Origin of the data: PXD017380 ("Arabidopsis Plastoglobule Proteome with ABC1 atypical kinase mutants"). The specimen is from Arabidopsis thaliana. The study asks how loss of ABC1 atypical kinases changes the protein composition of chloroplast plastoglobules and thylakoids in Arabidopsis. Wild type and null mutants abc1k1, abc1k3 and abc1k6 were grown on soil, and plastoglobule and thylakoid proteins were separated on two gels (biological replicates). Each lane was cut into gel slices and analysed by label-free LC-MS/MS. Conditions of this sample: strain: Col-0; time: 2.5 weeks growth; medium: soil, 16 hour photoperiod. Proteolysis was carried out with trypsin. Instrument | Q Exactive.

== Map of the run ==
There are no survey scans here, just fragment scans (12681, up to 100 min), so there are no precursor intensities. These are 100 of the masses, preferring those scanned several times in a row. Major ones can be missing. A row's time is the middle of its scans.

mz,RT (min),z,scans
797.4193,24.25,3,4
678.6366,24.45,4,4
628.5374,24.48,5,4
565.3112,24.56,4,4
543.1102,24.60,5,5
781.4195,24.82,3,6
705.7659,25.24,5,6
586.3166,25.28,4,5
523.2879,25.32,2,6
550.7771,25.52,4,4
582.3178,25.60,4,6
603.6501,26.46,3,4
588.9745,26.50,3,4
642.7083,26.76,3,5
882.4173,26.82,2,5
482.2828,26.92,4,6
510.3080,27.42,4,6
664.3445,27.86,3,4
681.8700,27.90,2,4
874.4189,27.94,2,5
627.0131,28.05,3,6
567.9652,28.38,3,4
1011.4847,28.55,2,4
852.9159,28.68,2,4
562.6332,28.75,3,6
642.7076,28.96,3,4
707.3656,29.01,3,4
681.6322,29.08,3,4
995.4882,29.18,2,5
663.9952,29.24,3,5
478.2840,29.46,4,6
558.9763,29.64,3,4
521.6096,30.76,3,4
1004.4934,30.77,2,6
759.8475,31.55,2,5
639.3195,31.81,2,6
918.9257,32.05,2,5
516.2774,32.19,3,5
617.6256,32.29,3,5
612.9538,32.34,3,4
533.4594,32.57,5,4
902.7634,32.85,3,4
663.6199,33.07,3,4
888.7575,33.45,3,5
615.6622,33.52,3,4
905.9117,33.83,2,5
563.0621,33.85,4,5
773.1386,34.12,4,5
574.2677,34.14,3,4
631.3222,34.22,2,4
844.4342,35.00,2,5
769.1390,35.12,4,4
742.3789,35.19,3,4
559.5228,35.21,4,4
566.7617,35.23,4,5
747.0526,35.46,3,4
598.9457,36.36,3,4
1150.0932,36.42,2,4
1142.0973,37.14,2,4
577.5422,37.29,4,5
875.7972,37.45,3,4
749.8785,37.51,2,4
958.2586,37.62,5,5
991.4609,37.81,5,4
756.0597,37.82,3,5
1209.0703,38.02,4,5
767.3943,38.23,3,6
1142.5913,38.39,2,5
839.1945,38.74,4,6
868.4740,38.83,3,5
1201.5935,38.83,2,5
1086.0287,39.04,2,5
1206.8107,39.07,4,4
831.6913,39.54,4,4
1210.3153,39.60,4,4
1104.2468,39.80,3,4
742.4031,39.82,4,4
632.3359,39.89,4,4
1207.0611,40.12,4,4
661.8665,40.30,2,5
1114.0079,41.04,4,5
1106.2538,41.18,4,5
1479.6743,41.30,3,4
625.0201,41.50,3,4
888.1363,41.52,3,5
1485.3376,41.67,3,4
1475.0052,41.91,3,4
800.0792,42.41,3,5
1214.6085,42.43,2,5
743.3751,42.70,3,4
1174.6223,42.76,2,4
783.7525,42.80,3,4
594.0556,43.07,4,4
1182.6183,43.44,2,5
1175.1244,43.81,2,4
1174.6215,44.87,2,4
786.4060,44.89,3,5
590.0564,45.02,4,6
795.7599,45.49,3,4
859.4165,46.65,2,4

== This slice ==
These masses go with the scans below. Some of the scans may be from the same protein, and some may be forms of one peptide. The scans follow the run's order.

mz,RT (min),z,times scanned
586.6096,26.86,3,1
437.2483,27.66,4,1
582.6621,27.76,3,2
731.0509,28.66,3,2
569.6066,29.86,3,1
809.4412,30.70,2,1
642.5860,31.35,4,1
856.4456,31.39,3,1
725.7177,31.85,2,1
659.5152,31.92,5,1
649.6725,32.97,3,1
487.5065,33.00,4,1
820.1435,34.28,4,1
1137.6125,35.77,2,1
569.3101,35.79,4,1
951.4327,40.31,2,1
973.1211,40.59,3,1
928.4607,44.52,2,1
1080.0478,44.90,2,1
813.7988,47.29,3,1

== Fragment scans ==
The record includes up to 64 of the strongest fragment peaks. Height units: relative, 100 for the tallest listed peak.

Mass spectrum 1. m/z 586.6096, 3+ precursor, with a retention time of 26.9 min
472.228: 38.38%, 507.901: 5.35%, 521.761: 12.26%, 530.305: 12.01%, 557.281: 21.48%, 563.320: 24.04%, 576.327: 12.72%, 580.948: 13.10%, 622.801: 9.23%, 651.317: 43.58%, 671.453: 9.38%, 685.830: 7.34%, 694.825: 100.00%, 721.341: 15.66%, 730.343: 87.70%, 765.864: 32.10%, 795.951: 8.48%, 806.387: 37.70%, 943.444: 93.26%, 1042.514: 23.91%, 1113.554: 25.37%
Ranked matches:
#1 (ac)-ANAASGMAVHDDC(cam)KLR	confident
Marked peaks: 472.228 y(7)++ | 521.761 y(8)++ | 557.281 y(9)++ | 576.327 y(4)+ | 622.801 y(10)++ | 651.317 y(11)++ | 685.830 y(12)-H2O++ | 694.825 y(12)++ | 721.341 y(13)-H2O++ | 730.343 y(13)++ | 765.864 y(14)++ | 806.387 y(6)+ | 943.444 y(7)+ | 1042.514 y(8)+ | 1113.554 y(9)+

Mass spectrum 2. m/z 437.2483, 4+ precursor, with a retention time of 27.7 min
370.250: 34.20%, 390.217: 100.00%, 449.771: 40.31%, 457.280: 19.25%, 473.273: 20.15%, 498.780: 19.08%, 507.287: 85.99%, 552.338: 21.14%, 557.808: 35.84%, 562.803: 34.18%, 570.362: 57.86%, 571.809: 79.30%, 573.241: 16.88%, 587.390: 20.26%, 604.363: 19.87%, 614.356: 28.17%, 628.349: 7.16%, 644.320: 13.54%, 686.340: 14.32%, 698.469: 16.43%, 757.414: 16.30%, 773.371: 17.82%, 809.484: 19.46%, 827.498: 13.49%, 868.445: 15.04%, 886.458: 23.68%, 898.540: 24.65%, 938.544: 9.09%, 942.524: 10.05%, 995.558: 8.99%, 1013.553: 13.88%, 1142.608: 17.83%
Ranked matches:
#1 KQLSLKEADEITAATK	confident
Marked peaks: 370.250 b(3)+ | 449.771 b(8)++ | 457.280 b(4)+ | 473.273 y(5)-H2O+ | 498.780 b(9)-NH3++ | 507.287 b(9)++ | 562.803 b(10)-H2O++ | 570.362 b(5)+ | 571.809 b(10)++ | 604.363 y(6)+ | 628.349 b(11)++ | 698.469 b(6)+ | 809.484 b(7)-H2O+ | 827.498 b(7)+ | 898.540 b(8)+ | 995.558 b(9)-H2O+ | 1013.553 b(9)+ | 1142.608 b(10)+

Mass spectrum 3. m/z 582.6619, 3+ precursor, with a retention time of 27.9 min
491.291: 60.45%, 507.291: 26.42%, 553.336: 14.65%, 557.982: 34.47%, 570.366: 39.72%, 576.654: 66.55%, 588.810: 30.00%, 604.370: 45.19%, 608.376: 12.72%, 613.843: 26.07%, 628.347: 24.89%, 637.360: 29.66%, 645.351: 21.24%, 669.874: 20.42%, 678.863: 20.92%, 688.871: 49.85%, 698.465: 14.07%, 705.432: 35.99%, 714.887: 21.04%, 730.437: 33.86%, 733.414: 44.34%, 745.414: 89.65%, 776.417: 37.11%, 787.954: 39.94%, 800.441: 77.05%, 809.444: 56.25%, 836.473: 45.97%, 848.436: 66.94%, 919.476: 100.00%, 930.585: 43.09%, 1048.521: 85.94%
The same neutral mass as scan 2, at another charge and at about the same time. The peaks in common include scan 2's b(5)+, b(6)+, b(9)++, b(11)++ and y(6)+.
Ranked matches:
#1 KQLSLKEADEITAATK	confident
Marked peaks: 491.291 y(5)+ | 507.291 b(9)++ | 553.336 b(5)-NH3+ | 570.366 b(5)+ | 576.654 parent-H2O+++ | 588.810 y(11)++ | 604.370 y(6)+ | 628.347 b(11)++ | 645.351 y(12)++ | 669.874 b(12)-H2O++ | 678.863 b(12)++ | 688.871 y(13)++ | 698.465 b(6)+ | 733.414 y(7)+ | 745.414 y(14)++ | 800.441 b(15)++ | 809.444 y(15)++ | 848.436 y(8)+ | 919.476 y(9)+ | 1048.521 y(10)+

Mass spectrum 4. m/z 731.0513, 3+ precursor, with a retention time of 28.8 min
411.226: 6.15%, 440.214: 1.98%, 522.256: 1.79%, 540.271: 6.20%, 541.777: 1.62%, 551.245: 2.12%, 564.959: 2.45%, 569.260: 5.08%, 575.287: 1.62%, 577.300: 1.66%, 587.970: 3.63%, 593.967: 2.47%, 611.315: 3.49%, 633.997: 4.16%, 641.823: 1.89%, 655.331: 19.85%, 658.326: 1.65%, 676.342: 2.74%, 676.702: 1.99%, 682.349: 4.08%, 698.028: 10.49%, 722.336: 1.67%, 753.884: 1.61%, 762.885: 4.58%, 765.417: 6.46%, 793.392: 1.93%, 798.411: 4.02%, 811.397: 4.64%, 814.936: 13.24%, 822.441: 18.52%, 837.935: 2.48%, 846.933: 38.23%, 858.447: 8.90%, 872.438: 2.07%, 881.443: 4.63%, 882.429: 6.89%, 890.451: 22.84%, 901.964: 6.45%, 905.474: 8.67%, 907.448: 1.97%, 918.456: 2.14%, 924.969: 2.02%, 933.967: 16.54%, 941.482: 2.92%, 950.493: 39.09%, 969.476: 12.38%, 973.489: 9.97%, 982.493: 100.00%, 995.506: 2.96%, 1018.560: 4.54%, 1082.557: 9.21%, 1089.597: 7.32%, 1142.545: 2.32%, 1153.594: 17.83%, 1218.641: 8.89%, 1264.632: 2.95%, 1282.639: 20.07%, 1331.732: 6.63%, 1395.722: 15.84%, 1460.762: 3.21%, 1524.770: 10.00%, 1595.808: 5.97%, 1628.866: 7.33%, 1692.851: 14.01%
Ranked matches:
#1 VKPSSPAELEALM(ox)GPKEYTK	confident
Marked peaks: 411.226 y(3)+ | 440.214 internal PSSPA | 522.256 y(4)-H2O+ | 540.271 y(4)+ | 541.777 y(9)++ | 569.260 internal PSSPAE | 577.300 y(10)++ | 641.823 y(11)++ | 655.331 y(18)+++ | 698.028 y(19)+++ | 753.884 b(15)-NH3++ | 762.885 y(13)++ | 765.417 y(6)+ | 798.411 y(14)++ | 814.936 y(15)-CH4SO++ | 822.441 y(7)+ | 837.935 y(15)-H2O++ | 846.933 y(15)++ | 858.447 y(16)-CH4SO++ | 881.443 y(16)-H2O++ | 890.451 y(16)++ | 901.964 y(17)-CH4SO++ | 905.474 y(8)-CH4SO+ | 924.969 y(17)-H2O++ | 933.967 y(17)++ | 950.493 y(18)-CH4SO++ | 969.476 y(8)+ | 973.489 y(18)-H2O++ | 982.493 y(18)++ | 1018.560 y(9)-CH4SO+ | 1082.557 y(9)+ | 1089.597 y(10)-CH4SO+ | 1153.594 y(10)+ | 1218.641 y(11)-CH4SO+ | 1264.632 y(11)-H2O+ | 1282.639 y(11)+ | 1331.732 y(12)-CH4SO+ | 1395.722 y(12)+ | 1460.762 y(13)-CH4SO+ | 1524.770 y(13)+ | 1595.808 y(14)+ | 1628.866 y(15)-CH4SO+ | 1692.851 y(15)+

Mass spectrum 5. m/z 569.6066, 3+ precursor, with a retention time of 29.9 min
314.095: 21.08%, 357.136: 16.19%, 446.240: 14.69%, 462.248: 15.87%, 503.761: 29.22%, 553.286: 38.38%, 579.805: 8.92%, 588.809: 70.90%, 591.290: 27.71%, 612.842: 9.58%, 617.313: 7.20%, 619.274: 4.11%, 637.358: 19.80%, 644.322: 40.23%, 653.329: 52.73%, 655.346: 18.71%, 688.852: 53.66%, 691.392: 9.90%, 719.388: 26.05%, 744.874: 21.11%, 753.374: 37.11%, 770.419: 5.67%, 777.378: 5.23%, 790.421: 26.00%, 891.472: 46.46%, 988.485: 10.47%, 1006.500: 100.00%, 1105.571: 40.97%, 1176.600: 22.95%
Ranked matches:
#1 SNEAEAVDTAKEWTR	confident
Marked peaks: 314.095 b(3)-NH3+ | 446.240 y(7)++ | 462.248 y(3)+ | 503.761 y(8)++ | 553.286 y(9)++ | 579.805 y(10)-H2O++ | 588.809 y(10)++ | 591.290 y(4)+ | 644.322 y(11)-H2O++ | 653.329 y(11)++ | 688.852 y(12)++ | 719.388 y(5)+ | 753.374 y(13)++ | 790.421 y(6)+ | 891.472 y(7)+ | 988.485 y(8)-H2O+ | 1006.500 y(8)+ | 1105.571 y(9)+ | 1176.600 y(10)+

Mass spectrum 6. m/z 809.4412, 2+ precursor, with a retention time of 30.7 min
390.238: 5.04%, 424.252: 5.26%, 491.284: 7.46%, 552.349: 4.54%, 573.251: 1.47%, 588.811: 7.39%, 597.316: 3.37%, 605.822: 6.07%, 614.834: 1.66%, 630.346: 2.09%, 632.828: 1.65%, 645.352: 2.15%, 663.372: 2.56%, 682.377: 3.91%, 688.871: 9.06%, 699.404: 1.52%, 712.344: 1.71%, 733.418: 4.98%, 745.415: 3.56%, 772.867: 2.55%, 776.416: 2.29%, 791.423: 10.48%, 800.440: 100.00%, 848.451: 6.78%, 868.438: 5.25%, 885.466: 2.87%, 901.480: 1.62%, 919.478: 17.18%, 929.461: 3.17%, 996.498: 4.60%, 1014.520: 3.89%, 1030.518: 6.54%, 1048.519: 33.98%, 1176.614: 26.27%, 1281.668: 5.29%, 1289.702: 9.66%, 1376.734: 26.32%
Relative to scan 3, this peptide measures about 128.10 Da lighter. Recurring here: scan 3's y(7)+, y(8)+, y(9)+, y(10)+, y(11)++, y(12)++, y(13)++ and y(14)++.
Ranked matches:
#1 QLSLKEADEITAATK	confident
Marked peaks: 390.238 y(4)+ | 424.252 b(4)-H2O+ | 491.284 y(5)+ | 552.349 b(5)-H2O+ | 588.811 y(11)++ | 605.822 b(11)-H2O++ | 614.834 b(11)++ | 645.352 y(12)++ | 682.377 b(6)-NH3+ | 688.871 y(13)++ | 699.404 b(6)+ | 733.418 y(7)+ | 745.415 y(14)++ | 800.440 parent-H2O++ | 848.451 y(8)+ | 868.438 b(8)-NH3+ | 885.466 b(8)+ | 901.480 y(9)-H2O+ | 919.478 y(9)+ | 996.498 b(9)-H2O+ | 1014.520 b(9)+ | 1030.518 y(10)-H2O+ | 1048.519 y(10)+ | 1176.614 y(11)+ | 1281.668 b(12)-H2O+ | 1289.702 y(12)+ | 1376.734 y(13)+

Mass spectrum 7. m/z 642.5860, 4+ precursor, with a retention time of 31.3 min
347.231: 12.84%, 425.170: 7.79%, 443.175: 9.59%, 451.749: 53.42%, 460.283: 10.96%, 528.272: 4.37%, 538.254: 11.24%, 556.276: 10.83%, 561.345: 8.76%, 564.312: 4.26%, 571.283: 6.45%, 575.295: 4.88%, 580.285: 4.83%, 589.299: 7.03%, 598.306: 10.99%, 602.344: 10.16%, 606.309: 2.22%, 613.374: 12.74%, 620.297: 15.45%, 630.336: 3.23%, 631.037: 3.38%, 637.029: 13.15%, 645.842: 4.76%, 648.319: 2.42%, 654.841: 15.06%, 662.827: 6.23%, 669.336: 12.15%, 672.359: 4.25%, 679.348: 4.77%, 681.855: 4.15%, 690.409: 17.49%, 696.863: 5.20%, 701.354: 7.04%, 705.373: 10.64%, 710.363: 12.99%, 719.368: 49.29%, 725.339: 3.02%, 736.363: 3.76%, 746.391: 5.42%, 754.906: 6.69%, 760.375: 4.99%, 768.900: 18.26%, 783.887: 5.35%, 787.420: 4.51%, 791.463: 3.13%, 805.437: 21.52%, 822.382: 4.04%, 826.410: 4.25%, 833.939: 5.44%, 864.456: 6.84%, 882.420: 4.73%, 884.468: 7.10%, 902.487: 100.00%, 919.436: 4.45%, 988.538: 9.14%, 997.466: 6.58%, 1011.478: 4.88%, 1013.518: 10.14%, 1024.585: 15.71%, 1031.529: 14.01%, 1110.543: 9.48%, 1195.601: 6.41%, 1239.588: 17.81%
Ranked matches:
#1 VVVEHDGKTTELEVEPDETILSK	confident
Marked peaks: 347.231 y(3)+ | 451.749 y(8)++ | 564.312 b(5)+ | 589.299 b(11)-H2O++ | 598.306 b(11)++ | 630.336 y(17)+++ | 645.842 b(12)-H2O++ | 654.841 b(12)++ | 679.348 b(6)+ | 690.409 y(6)+ | 710.363 b(13)-H2O++ | 719.368 b(13)++ | 736.363 b(7)+ | 760.375 b(14)-NH3++ | 768.900 b(14)++ | 787.420 y(7)-H2O+ | 805.437 y(7)+ | 864.456 b(8)+ | 884.468 y(8)-H2O+ | 902.487 y(8)+ | 1013.518 y(9)-H2O+ | 1031.529 y(9)+ | 1195.601 b(11)+

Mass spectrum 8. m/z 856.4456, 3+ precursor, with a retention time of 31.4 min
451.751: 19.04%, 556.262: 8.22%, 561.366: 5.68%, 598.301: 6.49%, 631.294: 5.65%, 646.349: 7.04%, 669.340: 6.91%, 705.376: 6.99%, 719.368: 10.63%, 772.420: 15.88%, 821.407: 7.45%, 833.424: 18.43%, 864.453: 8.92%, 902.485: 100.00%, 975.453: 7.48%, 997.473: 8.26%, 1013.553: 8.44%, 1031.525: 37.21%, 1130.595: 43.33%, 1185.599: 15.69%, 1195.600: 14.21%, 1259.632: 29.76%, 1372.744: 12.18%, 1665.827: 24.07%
Same neutral mass as scan 7, in a different charge state and at about the same time. Recurring here: scan 7's b(8)+, b(11)+, b(11)++, b(13)++, y(8)+, y(8)++ and y(9)+.
Ranked matches:
#1 VVVEHDGKTTELEVEPDETILSK	fairly confident
Marked peaks: 451.751 y(8)++ | 556.262 internal PDETI | 561.366 y(5)+ | 598.301 b(11)++ | 719.368 b(13)++ | 833.424 b(15)++ | 864.453 b(8)+ | 902.485 y(8)+ | 1031.525 y(9)+ | 1130.595 y(10)+ | 1195.600 b(11)+ | 1259.632 y(11)+ | 1372.744 y(12)+ | 1665.827 b(15)+

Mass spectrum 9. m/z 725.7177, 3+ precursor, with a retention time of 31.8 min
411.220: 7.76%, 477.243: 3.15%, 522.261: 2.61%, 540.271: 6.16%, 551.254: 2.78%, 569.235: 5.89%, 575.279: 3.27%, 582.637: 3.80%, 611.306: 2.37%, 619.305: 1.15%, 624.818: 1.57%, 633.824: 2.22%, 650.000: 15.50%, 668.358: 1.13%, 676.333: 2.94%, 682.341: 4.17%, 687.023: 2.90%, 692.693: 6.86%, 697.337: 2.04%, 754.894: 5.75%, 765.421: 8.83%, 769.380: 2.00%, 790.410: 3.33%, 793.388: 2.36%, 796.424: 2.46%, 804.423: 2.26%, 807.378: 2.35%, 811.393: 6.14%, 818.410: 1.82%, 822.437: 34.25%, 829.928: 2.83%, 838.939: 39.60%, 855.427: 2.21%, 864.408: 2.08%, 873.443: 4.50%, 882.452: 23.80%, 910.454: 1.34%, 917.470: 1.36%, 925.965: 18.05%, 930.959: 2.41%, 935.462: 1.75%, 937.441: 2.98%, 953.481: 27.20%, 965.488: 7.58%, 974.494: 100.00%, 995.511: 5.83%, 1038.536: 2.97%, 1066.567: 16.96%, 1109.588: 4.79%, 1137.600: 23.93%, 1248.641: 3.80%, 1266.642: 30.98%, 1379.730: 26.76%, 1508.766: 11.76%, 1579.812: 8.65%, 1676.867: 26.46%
Against scan 4, the neutral mass is about 16.00 Da lighter. The peaks in common include scan 4's y(3)+, y(4)+, y(6)+ and y(7)+. Shifted by that mass, divided by the ion's charge: that scan's y(8)+ to 953.481, y(9)+ to 1066.567, y(10)+ to 1137.600, y(11)+ to 1266.642, y(11)++ to 633.824.
Ranked matches:
#1 VKPSSPAELEALMGPKEYTK	confident
Marked peaks: 411.220 y(3)+ | 477.243 y(8)++ | 522.261 y(4)-H2O+ | 540.271 y(4)+ | 611.306 internal PAELEA | 624.818 y(11)-H2O++ | 633.824 y(11)++ | 650.000 y(18)+++ | 668.358 y(5)+ | 692.693 y(19)+++ | 754.894 y(13)++ | 765.421 y(6)+ | 790.410 y(14)++ | 796.424 b(8)+ | 804.423 y(7)-H2O+ | 822.437 y(7)+ | 829.928 y(15)-H2O++ | 838.939 y(15)++ | 873.443 y(16)-H2O++ | 882.452 y(16)++ | 925.965 y(17)++ | 935.462 y(8)-H2O+ | 953.481 y(8)+ | 965.488 y(18)-H2O++ | 974.494 y(18)++ | 1038.536 b(10)+ | 1066.567 y(9)+ | 1109.588 b(11)+ | 1137.600 y(10)+ | 1248.641 y(11)-H2O+ | 1266.642 y(11)+ | 1379.730 y(12)+ | 1508.766 y(13)+ | 1579.812 y(14)+ | 1676.867 y(15)+

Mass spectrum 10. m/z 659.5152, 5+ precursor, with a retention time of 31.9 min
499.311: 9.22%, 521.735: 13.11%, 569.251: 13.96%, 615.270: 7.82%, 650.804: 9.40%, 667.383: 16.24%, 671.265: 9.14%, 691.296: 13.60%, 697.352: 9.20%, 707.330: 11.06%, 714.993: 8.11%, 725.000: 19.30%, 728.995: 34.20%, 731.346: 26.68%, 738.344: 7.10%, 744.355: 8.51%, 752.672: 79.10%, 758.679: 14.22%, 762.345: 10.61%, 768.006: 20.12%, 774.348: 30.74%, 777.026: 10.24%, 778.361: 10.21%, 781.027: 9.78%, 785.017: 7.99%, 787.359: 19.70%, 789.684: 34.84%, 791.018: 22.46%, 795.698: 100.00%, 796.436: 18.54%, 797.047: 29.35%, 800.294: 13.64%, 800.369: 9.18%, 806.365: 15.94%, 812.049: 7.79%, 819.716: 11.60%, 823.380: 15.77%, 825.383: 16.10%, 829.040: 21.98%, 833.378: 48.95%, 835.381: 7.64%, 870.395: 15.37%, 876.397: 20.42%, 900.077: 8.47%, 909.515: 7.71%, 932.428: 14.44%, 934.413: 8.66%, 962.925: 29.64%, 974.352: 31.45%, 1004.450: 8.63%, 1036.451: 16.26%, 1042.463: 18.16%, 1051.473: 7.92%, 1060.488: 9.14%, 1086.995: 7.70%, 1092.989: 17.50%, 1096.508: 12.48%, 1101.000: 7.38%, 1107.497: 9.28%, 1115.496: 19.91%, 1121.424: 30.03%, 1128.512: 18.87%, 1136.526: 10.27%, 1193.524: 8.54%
Ranked matches:
#1 VKPSSPAELEALM(ox)GPKEYTKFC(pam)EEEDAAH	leaning
Marked peaks: 667.383 b(7)+ | 671.265 y(6)+ | 691.296 y(17)+++ | 728.995 y(18)+++ | 752.672 y(19)+++ | 795.698 y(20)+++ | 796.436 b(8)+ | 833.378 y(21)+++ | 876.397 y(22)+++ | 900.077 y(23)+++ | 909.515 b(9)+ | 932.428 y(24)+++ | 934.413 y(15)++ | 962.925 y(16)++ | 974.352 y(8)+ | 1004.450 y(17)-CH4SO++ | 1036.451 y(17)++ | 1092.989 y(18)++ | 1096.508 y(19)-CH4SO++ | 1121.424 y(9)+ | 1128.512 y(19)++

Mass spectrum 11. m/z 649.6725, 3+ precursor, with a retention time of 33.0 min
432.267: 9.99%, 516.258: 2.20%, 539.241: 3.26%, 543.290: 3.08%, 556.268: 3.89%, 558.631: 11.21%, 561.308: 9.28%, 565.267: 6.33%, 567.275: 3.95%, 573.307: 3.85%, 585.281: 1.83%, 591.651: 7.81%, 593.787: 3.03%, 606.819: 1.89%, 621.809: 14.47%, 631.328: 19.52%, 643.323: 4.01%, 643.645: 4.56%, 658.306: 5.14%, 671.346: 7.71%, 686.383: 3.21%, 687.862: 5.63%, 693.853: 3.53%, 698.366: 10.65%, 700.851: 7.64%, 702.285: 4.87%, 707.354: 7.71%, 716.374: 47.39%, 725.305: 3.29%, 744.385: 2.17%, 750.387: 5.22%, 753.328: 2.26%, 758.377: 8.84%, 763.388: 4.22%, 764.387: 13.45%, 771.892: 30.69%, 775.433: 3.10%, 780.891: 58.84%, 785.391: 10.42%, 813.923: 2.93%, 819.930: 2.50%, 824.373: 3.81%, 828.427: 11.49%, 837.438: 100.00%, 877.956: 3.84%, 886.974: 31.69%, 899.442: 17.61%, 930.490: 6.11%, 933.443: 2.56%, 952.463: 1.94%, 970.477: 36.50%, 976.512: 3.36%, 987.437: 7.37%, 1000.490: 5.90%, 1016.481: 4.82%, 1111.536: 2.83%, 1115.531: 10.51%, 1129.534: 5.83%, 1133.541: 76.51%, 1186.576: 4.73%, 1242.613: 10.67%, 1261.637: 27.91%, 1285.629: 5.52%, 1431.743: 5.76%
Ranked matches:
#1 SSVLEGLKYANSHEWVK	confident
Marked peaks: 432.267 y(3)+ | 543.290 y(4)-H2O+ | 558.631 y(14)+++ | 561.308 y(4)+ | 567.275 y(9)++ | 591.651 y(15)+++ | 631.328 y(10)++ | 686.383 b(7)+ | 687.862 y(11)++ | 693.853 b(13)++ | 698.366 y(5)+ | 716.374 y(12)++ | 758.377 b(14)++ | 771.892 y(13)-H2O++ | 780.891 y(13)++ | 785.391 y(6)+ | 828.427 y(14)-H2O++ | 837.438 y(14)++ | 886.974 y(15)++ | 899.442 y(7)+ | 930.490 y(16)++ | 952.463 y(8)-H2O+ | 970.477 y(8)+ | 1115.531 y(9)-H2O+ | 1133.541 y(9)+ | 1261.637 y(10)+ | 1431.743 y(12)+

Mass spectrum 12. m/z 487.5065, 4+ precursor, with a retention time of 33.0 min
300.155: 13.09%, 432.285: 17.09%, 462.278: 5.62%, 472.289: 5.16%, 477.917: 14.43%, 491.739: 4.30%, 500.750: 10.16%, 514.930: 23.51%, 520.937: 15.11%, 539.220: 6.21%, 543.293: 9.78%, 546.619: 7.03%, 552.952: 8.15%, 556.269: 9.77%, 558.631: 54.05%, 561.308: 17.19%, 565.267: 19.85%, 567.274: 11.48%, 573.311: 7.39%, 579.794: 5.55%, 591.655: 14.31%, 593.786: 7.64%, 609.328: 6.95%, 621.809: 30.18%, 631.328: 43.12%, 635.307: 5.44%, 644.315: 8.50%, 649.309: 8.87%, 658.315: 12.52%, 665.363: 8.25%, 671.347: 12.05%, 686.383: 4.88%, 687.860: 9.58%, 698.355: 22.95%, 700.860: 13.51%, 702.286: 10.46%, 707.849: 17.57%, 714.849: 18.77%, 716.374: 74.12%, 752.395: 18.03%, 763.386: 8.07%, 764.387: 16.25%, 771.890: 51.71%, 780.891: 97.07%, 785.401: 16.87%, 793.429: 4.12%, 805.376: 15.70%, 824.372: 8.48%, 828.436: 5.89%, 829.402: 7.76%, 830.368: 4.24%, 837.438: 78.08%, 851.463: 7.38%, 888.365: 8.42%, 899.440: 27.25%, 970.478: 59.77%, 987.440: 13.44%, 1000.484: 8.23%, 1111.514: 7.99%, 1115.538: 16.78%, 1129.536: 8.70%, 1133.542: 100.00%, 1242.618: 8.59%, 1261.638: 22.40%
Same neutral mass as scan 11, in a different charge state and at about the same time. Recurring here: scan 11's y(10)+, y(10)++, y(11)++, y(12)++, y(13)++, y(14)++, y(14)+++ and y(15)+++.
Ranked matches:
#1 SSVLEGLKYANSHEWVK	confident
Marked peaks: 300.155 internal LEG | 477.917 y(12)+++ | 520.937 y(13)+++ | 543.293 y(4)-H2O+ | 558.631 y(14)+++ | 561.308 y(4)+ | 567.274 y(9)++ | 591.655 y(15)+++ | 631.328 y(10)++ | 686.383 b(7)+ | 687.860 y(11)++ | 698.355 y(5)+ | 707.849 y(12)-NH3++ | 716.374 y(12)++ | 771.890 y(13)-H2O++ | 780.891 y(13)++ | 785.401 y(6)+ | 828.436 y(14)-H2O++ | 837.438 y(14)++ | 899.440 y(7)+ | 970.478 y(8)+ | 1115.538 y(9)-H2O+ | 1133.542 y(9)+ | 1261.638 y(10)+

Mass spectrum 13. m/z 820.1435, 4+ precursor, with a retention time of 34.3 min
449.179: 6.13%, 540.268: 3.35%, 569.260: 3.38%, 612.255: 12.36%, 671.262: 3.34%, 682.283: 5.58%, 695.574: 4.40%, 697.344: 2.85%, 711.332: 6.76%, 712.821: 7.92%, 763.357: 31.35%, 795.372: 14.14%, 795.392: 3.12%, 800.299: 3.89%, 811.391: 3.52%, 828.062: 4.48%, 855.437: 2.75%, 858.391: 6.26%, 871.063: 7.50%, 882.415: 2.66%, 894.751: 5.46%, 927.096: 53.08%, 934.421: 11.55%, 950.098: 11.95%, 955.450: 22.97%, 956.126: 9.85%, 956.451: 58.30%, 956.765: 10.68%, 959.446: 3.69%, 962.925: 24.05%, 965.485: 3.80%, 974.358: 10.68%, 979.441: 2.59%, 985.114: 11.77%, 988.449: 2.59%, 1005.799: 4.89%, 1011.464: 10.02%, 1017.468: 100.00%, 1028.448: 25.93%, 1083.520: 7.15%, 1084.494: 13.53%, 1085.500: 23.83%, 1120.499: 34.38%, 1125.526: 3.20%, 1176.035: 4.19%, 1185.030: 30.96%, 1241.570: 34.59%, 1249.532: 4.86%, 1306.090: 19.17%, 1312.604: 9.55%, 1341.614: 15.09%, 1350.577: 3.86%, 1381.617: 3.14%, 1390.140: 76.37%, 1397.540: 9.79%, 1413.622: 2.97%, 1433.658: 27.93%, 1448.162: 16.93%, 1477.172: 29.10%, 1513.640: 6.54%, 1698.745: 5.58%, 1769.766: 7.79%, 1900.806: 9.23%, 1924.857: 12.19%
Compared with scan 9, the neutral mass is about 1102.41 Da heavier. Shifted by that mass, divided by the ion's charge: that scan's y(3)+ to 1513.640 (y(12)+ here), y(7)+ to 1924.857 (y(16)+ here), y(8)++ to 1028.448 (y(17)++ here), y(11)++ to 1185.030 (y(20)++ here), y(13)++ to 1306.090 (y(22)++ here).
Ranked matches:
#1 VKPSSPAELEALMGPKEYTKFC(pam)EEEDAAH	fairly confident
Marked peaks: 540.268 internal PAELE | 569.260 internal PSSPAE | 671.262 y(6)+ | 763.357 y(27)++++ | 795.372 y(28)++++ | 800.299 y(7)+ | 828.062 y(21)+++ | 871.063 y(22)+++ | 894.751 y(23)+++ | 927.096 y(24)+++ | 934.421 y(15)++ | 962.925 y(16)++ | 974.358 y(8)+ | 985.114 y(26)+++ | 1017.468 y(27)+++ | 1028.448 y(17)++ | 1120.499 y(19)++ | 1176.035 y(20)-H2O++ | 1185.030 y(20)++ | 1241.570 y(21)++ | 1249.532 y(10)+ | 1306.090 y(22)++ | 1341.614 y(23)++ | 1350.577 y(11)+ | 1381.617 y(24)-NH3++ | 1390.140 y(24)++ | 1433.658 y(25)++ | 1477.172 y(26)++ | 1513.640 y(12)+ | 1924.857 y(16)+

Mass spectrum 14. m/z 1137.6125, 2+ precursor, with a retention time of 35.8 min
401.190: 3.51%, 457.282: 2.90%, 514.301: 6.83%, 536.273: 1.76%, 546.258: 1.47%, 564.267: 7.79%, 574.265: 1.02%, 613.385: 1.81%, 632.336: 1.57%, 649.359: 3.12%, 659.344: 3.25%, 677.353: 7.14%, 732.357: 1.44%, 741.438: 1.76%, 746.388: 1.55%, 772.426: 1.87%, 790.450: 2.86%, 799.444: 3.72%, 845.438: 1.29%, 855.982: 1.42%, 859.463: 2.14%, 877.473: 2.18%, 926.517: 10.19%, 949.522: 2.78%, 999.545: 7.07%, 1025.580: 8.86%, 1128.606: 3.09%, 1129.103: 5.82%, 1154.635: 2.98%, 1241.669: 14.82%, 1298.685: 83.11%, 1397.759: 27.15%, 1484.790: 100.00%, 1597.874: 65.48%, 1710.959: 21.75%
Ranked matches:
#1 YLTGEIISVGSEVGQQVGPGKR	confident
Marked peaks: 457.282 y(4)+ | 536.273 a(5)+ | 546.258 b(5)-H2O+ | 564.267 b(5)+ | 613.385 y(6)+ | 649.359 a(6)+ | 659.344 b(6)-H2O+ | 677.353 b(6)+ | 741.438 y(7)+ | 772.426 b(7)-H2O+ | 790.450 b(7)+ | 799.444 y(16)++ | 855.982 y(17)++ | 859.463 b(8)-H2O+ | 877.473 b(8)+ | 926.517 y(9)+ | 999.545 y(20)++ | 1025.580 y(10)+ | 1128.606 parent-H2O++ | 1129.103 parent-NH3++ | 1154.635 y(11)+ | 1241.669 y(12)+ | 1298.685 y(13)+ | 1397.759 y(14)+ | 1484.790 y(15)+ | 1597.874 y(16)+ | 1710.959 y(17)+

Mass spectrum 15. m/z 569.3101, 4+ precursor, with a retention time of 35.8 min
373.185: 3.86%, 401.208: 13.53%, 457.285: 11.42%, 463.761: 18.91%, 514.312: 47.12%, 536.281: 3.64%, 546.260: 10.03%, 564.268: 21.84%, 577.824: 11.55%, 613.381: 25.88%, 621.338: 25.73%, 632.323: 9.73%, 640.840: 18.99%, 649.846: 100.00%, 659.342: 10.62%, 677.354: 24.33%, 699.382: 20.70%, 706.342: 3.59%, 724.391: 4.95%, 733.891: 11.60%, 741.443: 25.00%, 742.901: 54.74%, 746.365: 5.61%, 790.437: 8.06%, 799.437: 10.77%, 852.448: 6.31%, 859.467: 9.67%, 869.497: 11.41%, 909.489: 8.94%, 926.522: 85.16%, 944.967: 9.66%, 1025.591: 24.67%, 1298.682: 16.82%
Same neutral mass as scan 14, at another charge and at about the same time. The peaks in common include that scan's b(7)+, y(4)+, y(6)+, y(7)+, y(9)+, y(10)+, y(13)+ and y(16)++.
Ranked matches:
#1 YLTGEIISVGSEVGQQVGPGKR	confident
Marked peaks: 401.208 internal LTGE | 457.285 y(4)+ | 463.761 y(9)++ | 514.312 y(5)+ | 546.260 b(5)-H2O+ | 564.268 b(5)+ | 577.824 y(11)++ | 613.381 y(6)+ | 621.338 y(12)++ | 640.840 y(13)-H2O++ | 649.846 y(13)++ | 659.342 b(6)-H2O+ | 677.354 b(6)+ | 699.382 y(14)++ | 733.891 y(15)-H2O++ | 741.443 y(7)+ | 742.901 y(15)++ | 790.437 b(7)+ | 799.437 y(16)++ | 859.467 b(8)-H2O+ | 869.497 y(8)+ | 909.489 y(9)-NH3+ | 926.522 y(9)+ | 1025.591 y(10)+ | 1298.682 y(13)+

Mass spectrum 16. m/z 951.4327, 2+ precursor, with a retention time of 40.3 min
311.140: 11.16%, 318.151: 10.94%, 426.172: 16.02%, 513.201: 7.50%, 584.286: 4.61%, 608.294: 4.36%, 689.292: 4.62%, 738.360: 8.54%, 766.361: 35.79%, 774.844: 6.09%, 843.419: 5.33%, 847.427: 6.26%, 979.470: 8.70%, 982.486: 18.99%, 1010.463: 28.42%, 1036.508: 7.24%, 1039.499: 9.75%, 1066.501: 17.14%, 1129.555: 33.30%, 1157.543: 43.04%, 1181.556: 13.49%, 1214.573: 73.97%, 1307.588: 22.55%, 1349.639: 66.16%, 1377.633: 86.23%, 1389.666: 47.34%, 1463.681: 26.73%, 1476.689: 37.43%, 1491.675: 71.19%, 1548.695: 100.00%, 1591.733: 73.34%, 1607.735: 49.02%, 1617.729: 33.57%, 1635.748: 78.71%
Ranked matches:
#1 FYDSPRPFFGYNGSTF	confident
Marked peaks: 311.140 b(2)+ | 426.172 b(3)+ | 513.201 b(4)+ | 738.360 a(6)+ | 766.361 b(6)+ | 774.844 b(13)++ | 982.486 a(8)+ | 1010.463 b(8)+ | 1129.555 a(9)+ | 1157.543 b(9)+ | 1214.573 b(10)+ | 1349.639 a(11)+ | 1377.633 b(11)+ | 1389.666 y(12)+ | 1463.681 a(12)+ | 1476.689 y(13)+ | 1491.675 b(12)+ | 1548.695 b(13)+ | 1591.733 y(14)+ | 1607.735 a(14)+ | 1617.729 b(14)-H2O+ | 1635.748 b(14)+

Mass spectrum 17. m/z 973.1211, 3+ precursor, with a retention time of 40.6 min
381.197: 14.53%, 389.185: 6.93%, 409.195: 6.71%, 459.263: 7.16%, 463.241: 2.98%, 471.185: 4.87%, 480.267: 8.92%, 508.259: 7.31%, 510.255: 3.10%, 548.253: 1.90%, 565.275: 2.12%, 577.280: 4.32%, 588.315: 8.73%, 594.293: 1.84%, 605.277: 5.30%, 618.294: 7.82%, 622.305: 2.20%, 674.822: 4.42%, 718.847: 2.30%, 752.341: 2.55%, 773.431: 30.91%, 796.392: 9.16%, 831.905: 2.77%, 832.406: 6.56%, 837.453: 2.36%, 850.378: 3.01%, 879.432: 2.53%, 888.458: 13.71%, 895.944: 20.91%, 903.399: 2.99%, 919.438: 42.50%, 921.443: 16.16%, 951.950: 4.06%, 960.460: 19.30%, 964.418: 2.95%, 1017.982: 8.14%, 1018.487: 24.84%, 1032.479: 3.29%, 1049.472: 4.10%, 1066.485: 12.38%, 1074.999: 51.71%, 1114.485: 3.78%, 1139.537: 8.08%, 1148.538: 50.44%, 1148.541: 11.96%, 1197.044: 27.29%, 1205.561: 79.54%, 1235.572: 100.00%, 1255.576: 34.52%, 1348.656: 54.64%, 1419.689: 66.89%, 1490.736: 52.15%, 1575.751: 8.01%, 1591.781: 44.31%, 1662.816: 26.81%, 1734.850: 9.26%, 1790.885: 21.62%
Ranked matches:
#1 GFGFVNFNDEGAATAAISEMDGKELNGR	confident
Marked peaks: 409.195 b(4)+ | 459.263 y(4)+ | 508.259 b(5)+ | 510.255 y(9)++ | 588.315 y(5)+ | 605.277 b(6)-NH3+ | 618.294 y(11)++ | 622.305 b(6)+ | 674.822 y(12)++ | 752.341 b(7)-NH3+ | 773.431 y(7)+ | 796.392 y(15)++ | 831.905 y(16)++ | 888.458 y(8)+ | 895.944 y(18)++ | 951.950 y(19)-NH3++ | 960.460 y(19)++ | 1017.982 y(20)++ | 1066.485 y(21)-NH3++ | 1074.999 y(21)++ | 1139.537 y(22)-H2O++ | 1148.538 y(10)+ | 1197.044 y(23)-NH3++ | 1205.561 y(23)++ | 1235.572 y(11)+ | 1348.656 y(12)+ | 1419.689 y(13)+ | 1490.736 y(14)+ | 1591.781 y(15)+ | 1662.816 y(16)+ | 1790.885 y(18)+

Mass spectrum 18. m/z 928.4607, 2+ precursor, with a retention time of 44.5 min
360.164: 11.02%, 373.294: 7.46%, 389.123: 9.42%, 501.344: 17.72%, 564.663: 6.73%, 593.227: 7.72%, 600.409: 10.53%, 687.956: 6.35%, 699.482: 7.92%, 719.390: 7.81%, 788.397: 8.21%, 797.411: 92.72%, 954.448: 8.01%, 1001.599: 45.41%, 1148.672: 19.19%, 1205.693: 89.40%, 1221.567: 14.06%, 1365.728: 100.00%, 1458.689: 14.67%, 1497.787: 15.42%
Ranked matches:
#1 DFPMC(cam)GFSNTVVQILK	confident
Marked peaks: 501.344 y(4)+ | 593.227 internal PMC(cam)GF | 600.409 y(5)+ | 699.482 y(6)+ | 788.397 y(14)-H2O++ | 797.411 y(14)++ | 1001.599 y(9)+ | 1148.672 y(10)+ | 1205.693 y(11)+ | 1365.728 y(12)+

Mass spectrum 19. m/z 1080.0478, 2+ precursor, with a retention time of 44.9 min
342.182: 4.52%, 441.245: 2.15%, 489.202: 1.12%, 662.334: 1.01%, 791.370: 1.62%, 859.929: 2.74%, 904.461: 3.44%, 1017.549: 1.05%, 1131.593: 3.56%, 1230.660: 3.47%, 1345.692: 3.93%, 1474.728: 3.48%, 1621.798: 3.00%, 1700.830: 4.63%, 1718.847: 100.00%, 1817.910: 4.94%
Ranked matches:
#1 NLNVPFEDVNILENEMLR	confident
Marked peaks: 342.182 b(3)+ | 441.245 b(4)+ | 489.202 internal PFED | 662.334 y(5)+ | 791.370 y(6)+ | 859.929 y(14)++ | 904.461 y(7)+ | 1017.549 y(8)+ | 1131.593 y(9)+ | 1230.660 y(10)+ | 1345.692 y(11)+ | 1474.728 y(12)+ | 1621.798 y(13)+ | 1700.830 y(14)-H2O+ | 1718.847 y(14)+ | 1817.910 y(15)+

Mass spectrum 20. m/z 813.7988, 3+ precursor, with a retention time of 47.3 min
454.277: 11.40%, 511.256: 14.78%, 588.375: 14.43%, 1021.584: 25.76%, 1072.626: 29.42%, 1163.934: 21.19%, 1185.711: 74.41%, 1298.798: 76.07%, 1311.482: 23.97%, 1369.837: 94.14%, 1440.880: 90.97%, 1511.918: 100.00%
Ranked matches:
#1 AQSIATVEQAAALIEELLLEKAK	fairly confident
Marked peaks: 588.375 y(5)+ | 1072.626 y(9)+ | 1185.711 y(10)+ | 1298.798 y(11)+ | 1369.837 y(12)+ | 1440.880 y(13)+ | 1511.918 y(14)+

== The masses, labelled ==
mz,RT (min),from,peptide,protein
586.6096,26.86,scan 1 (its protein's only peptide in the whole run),(ac)-ANAASGMAVHDDC(cam)KLR,ADF1 (or a close relative) (rests on one peptide)
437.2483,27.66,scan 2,KQLSLKEADEITAATK,ACP3 (or a close relative)
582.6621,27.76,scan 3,KQLSLKEADEITAATK,ACP3 (or a close relative)
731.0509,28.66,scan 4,VKPSSPAELEALM(ox)GPKEYTK,GDH3
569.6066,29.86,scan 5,SNEAEAVDTAKEWTR,UBC35
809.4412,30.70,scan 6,QLSLKEADEITAATK,ACP3 (or a close relative)
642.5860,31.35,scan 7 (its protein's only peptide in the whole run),VVVEHDGKTTELEVEPDETILSK,FDC1 (rests on one peptide)
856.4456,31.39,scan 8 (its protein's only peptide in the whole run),VVVEHDGKTTELEVEPDETILSK,FDC1 (rests on one peptide)
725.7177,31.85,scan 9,VKPSSPAELEALMGPKEYTK,GDH3
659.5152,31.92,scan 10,VKPSSPAELEALM(ox)GPKEYTKFC(pam)EEEDAAH (uncertain),"GDH3, if the peptide is right"
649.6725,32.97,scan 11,SSVLEGLKYANSHEWVK,GDH3
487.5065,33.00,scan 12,SSVLEGLKYANSHEWVK,GDH3
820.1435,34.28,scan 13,VKPSSPAELEALMGPKEYTKFC(pam)EEEDAAH,GDH3
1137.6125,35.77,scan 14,YLTGEIISVGSEVGQQVGPGKR,CPN10-2
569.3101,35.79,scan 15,YLTGEIISVGSEVGQQVGPGKR,CPN10-2
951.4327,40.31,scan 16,FYDSPRPFFGYNGSTF,L-dopachrome isomerase (A0A654GCU0)
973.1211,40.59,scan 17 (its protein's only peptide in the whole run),GFGFVNFNDEGAATAAISEMDGKELNGR,RBG2 (rests on one peptide)
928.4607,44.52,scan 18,DFPMC(cam)GFSNTVVQILK,GRXS14
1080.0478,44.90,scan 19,NLNVPFEDVNILENEMLR,GRXS14
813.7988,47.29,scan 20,AQSIATVEQAAALIEELLLEKAK,ACP3

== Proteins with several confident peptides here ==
- Scans 2, 3, 6 and 20: 3 peptides of Acyl carrier protein 3, chloroplastic (ACP3, P25702). These scans cover residues 68-83 and 114-136 of its 136 residues. 2 of the peptides could also come from a close relative.
- Scans 4, 9, 11, 12 and 13: 3 peptides of Glycine cleavage system H protein 3, mitochondrial (GDH3, Q9LQL0). These scans cover residues 36-52 and 138-166 of its 166 residues. Scan 10 may belong here too.
- Scans 18 and 19: 2 peptides of Monothiol glutaredoxin-S14, chloroplastic (GRXS14, Q84Y95). These scans cover residues 93-126 of its 173 residues.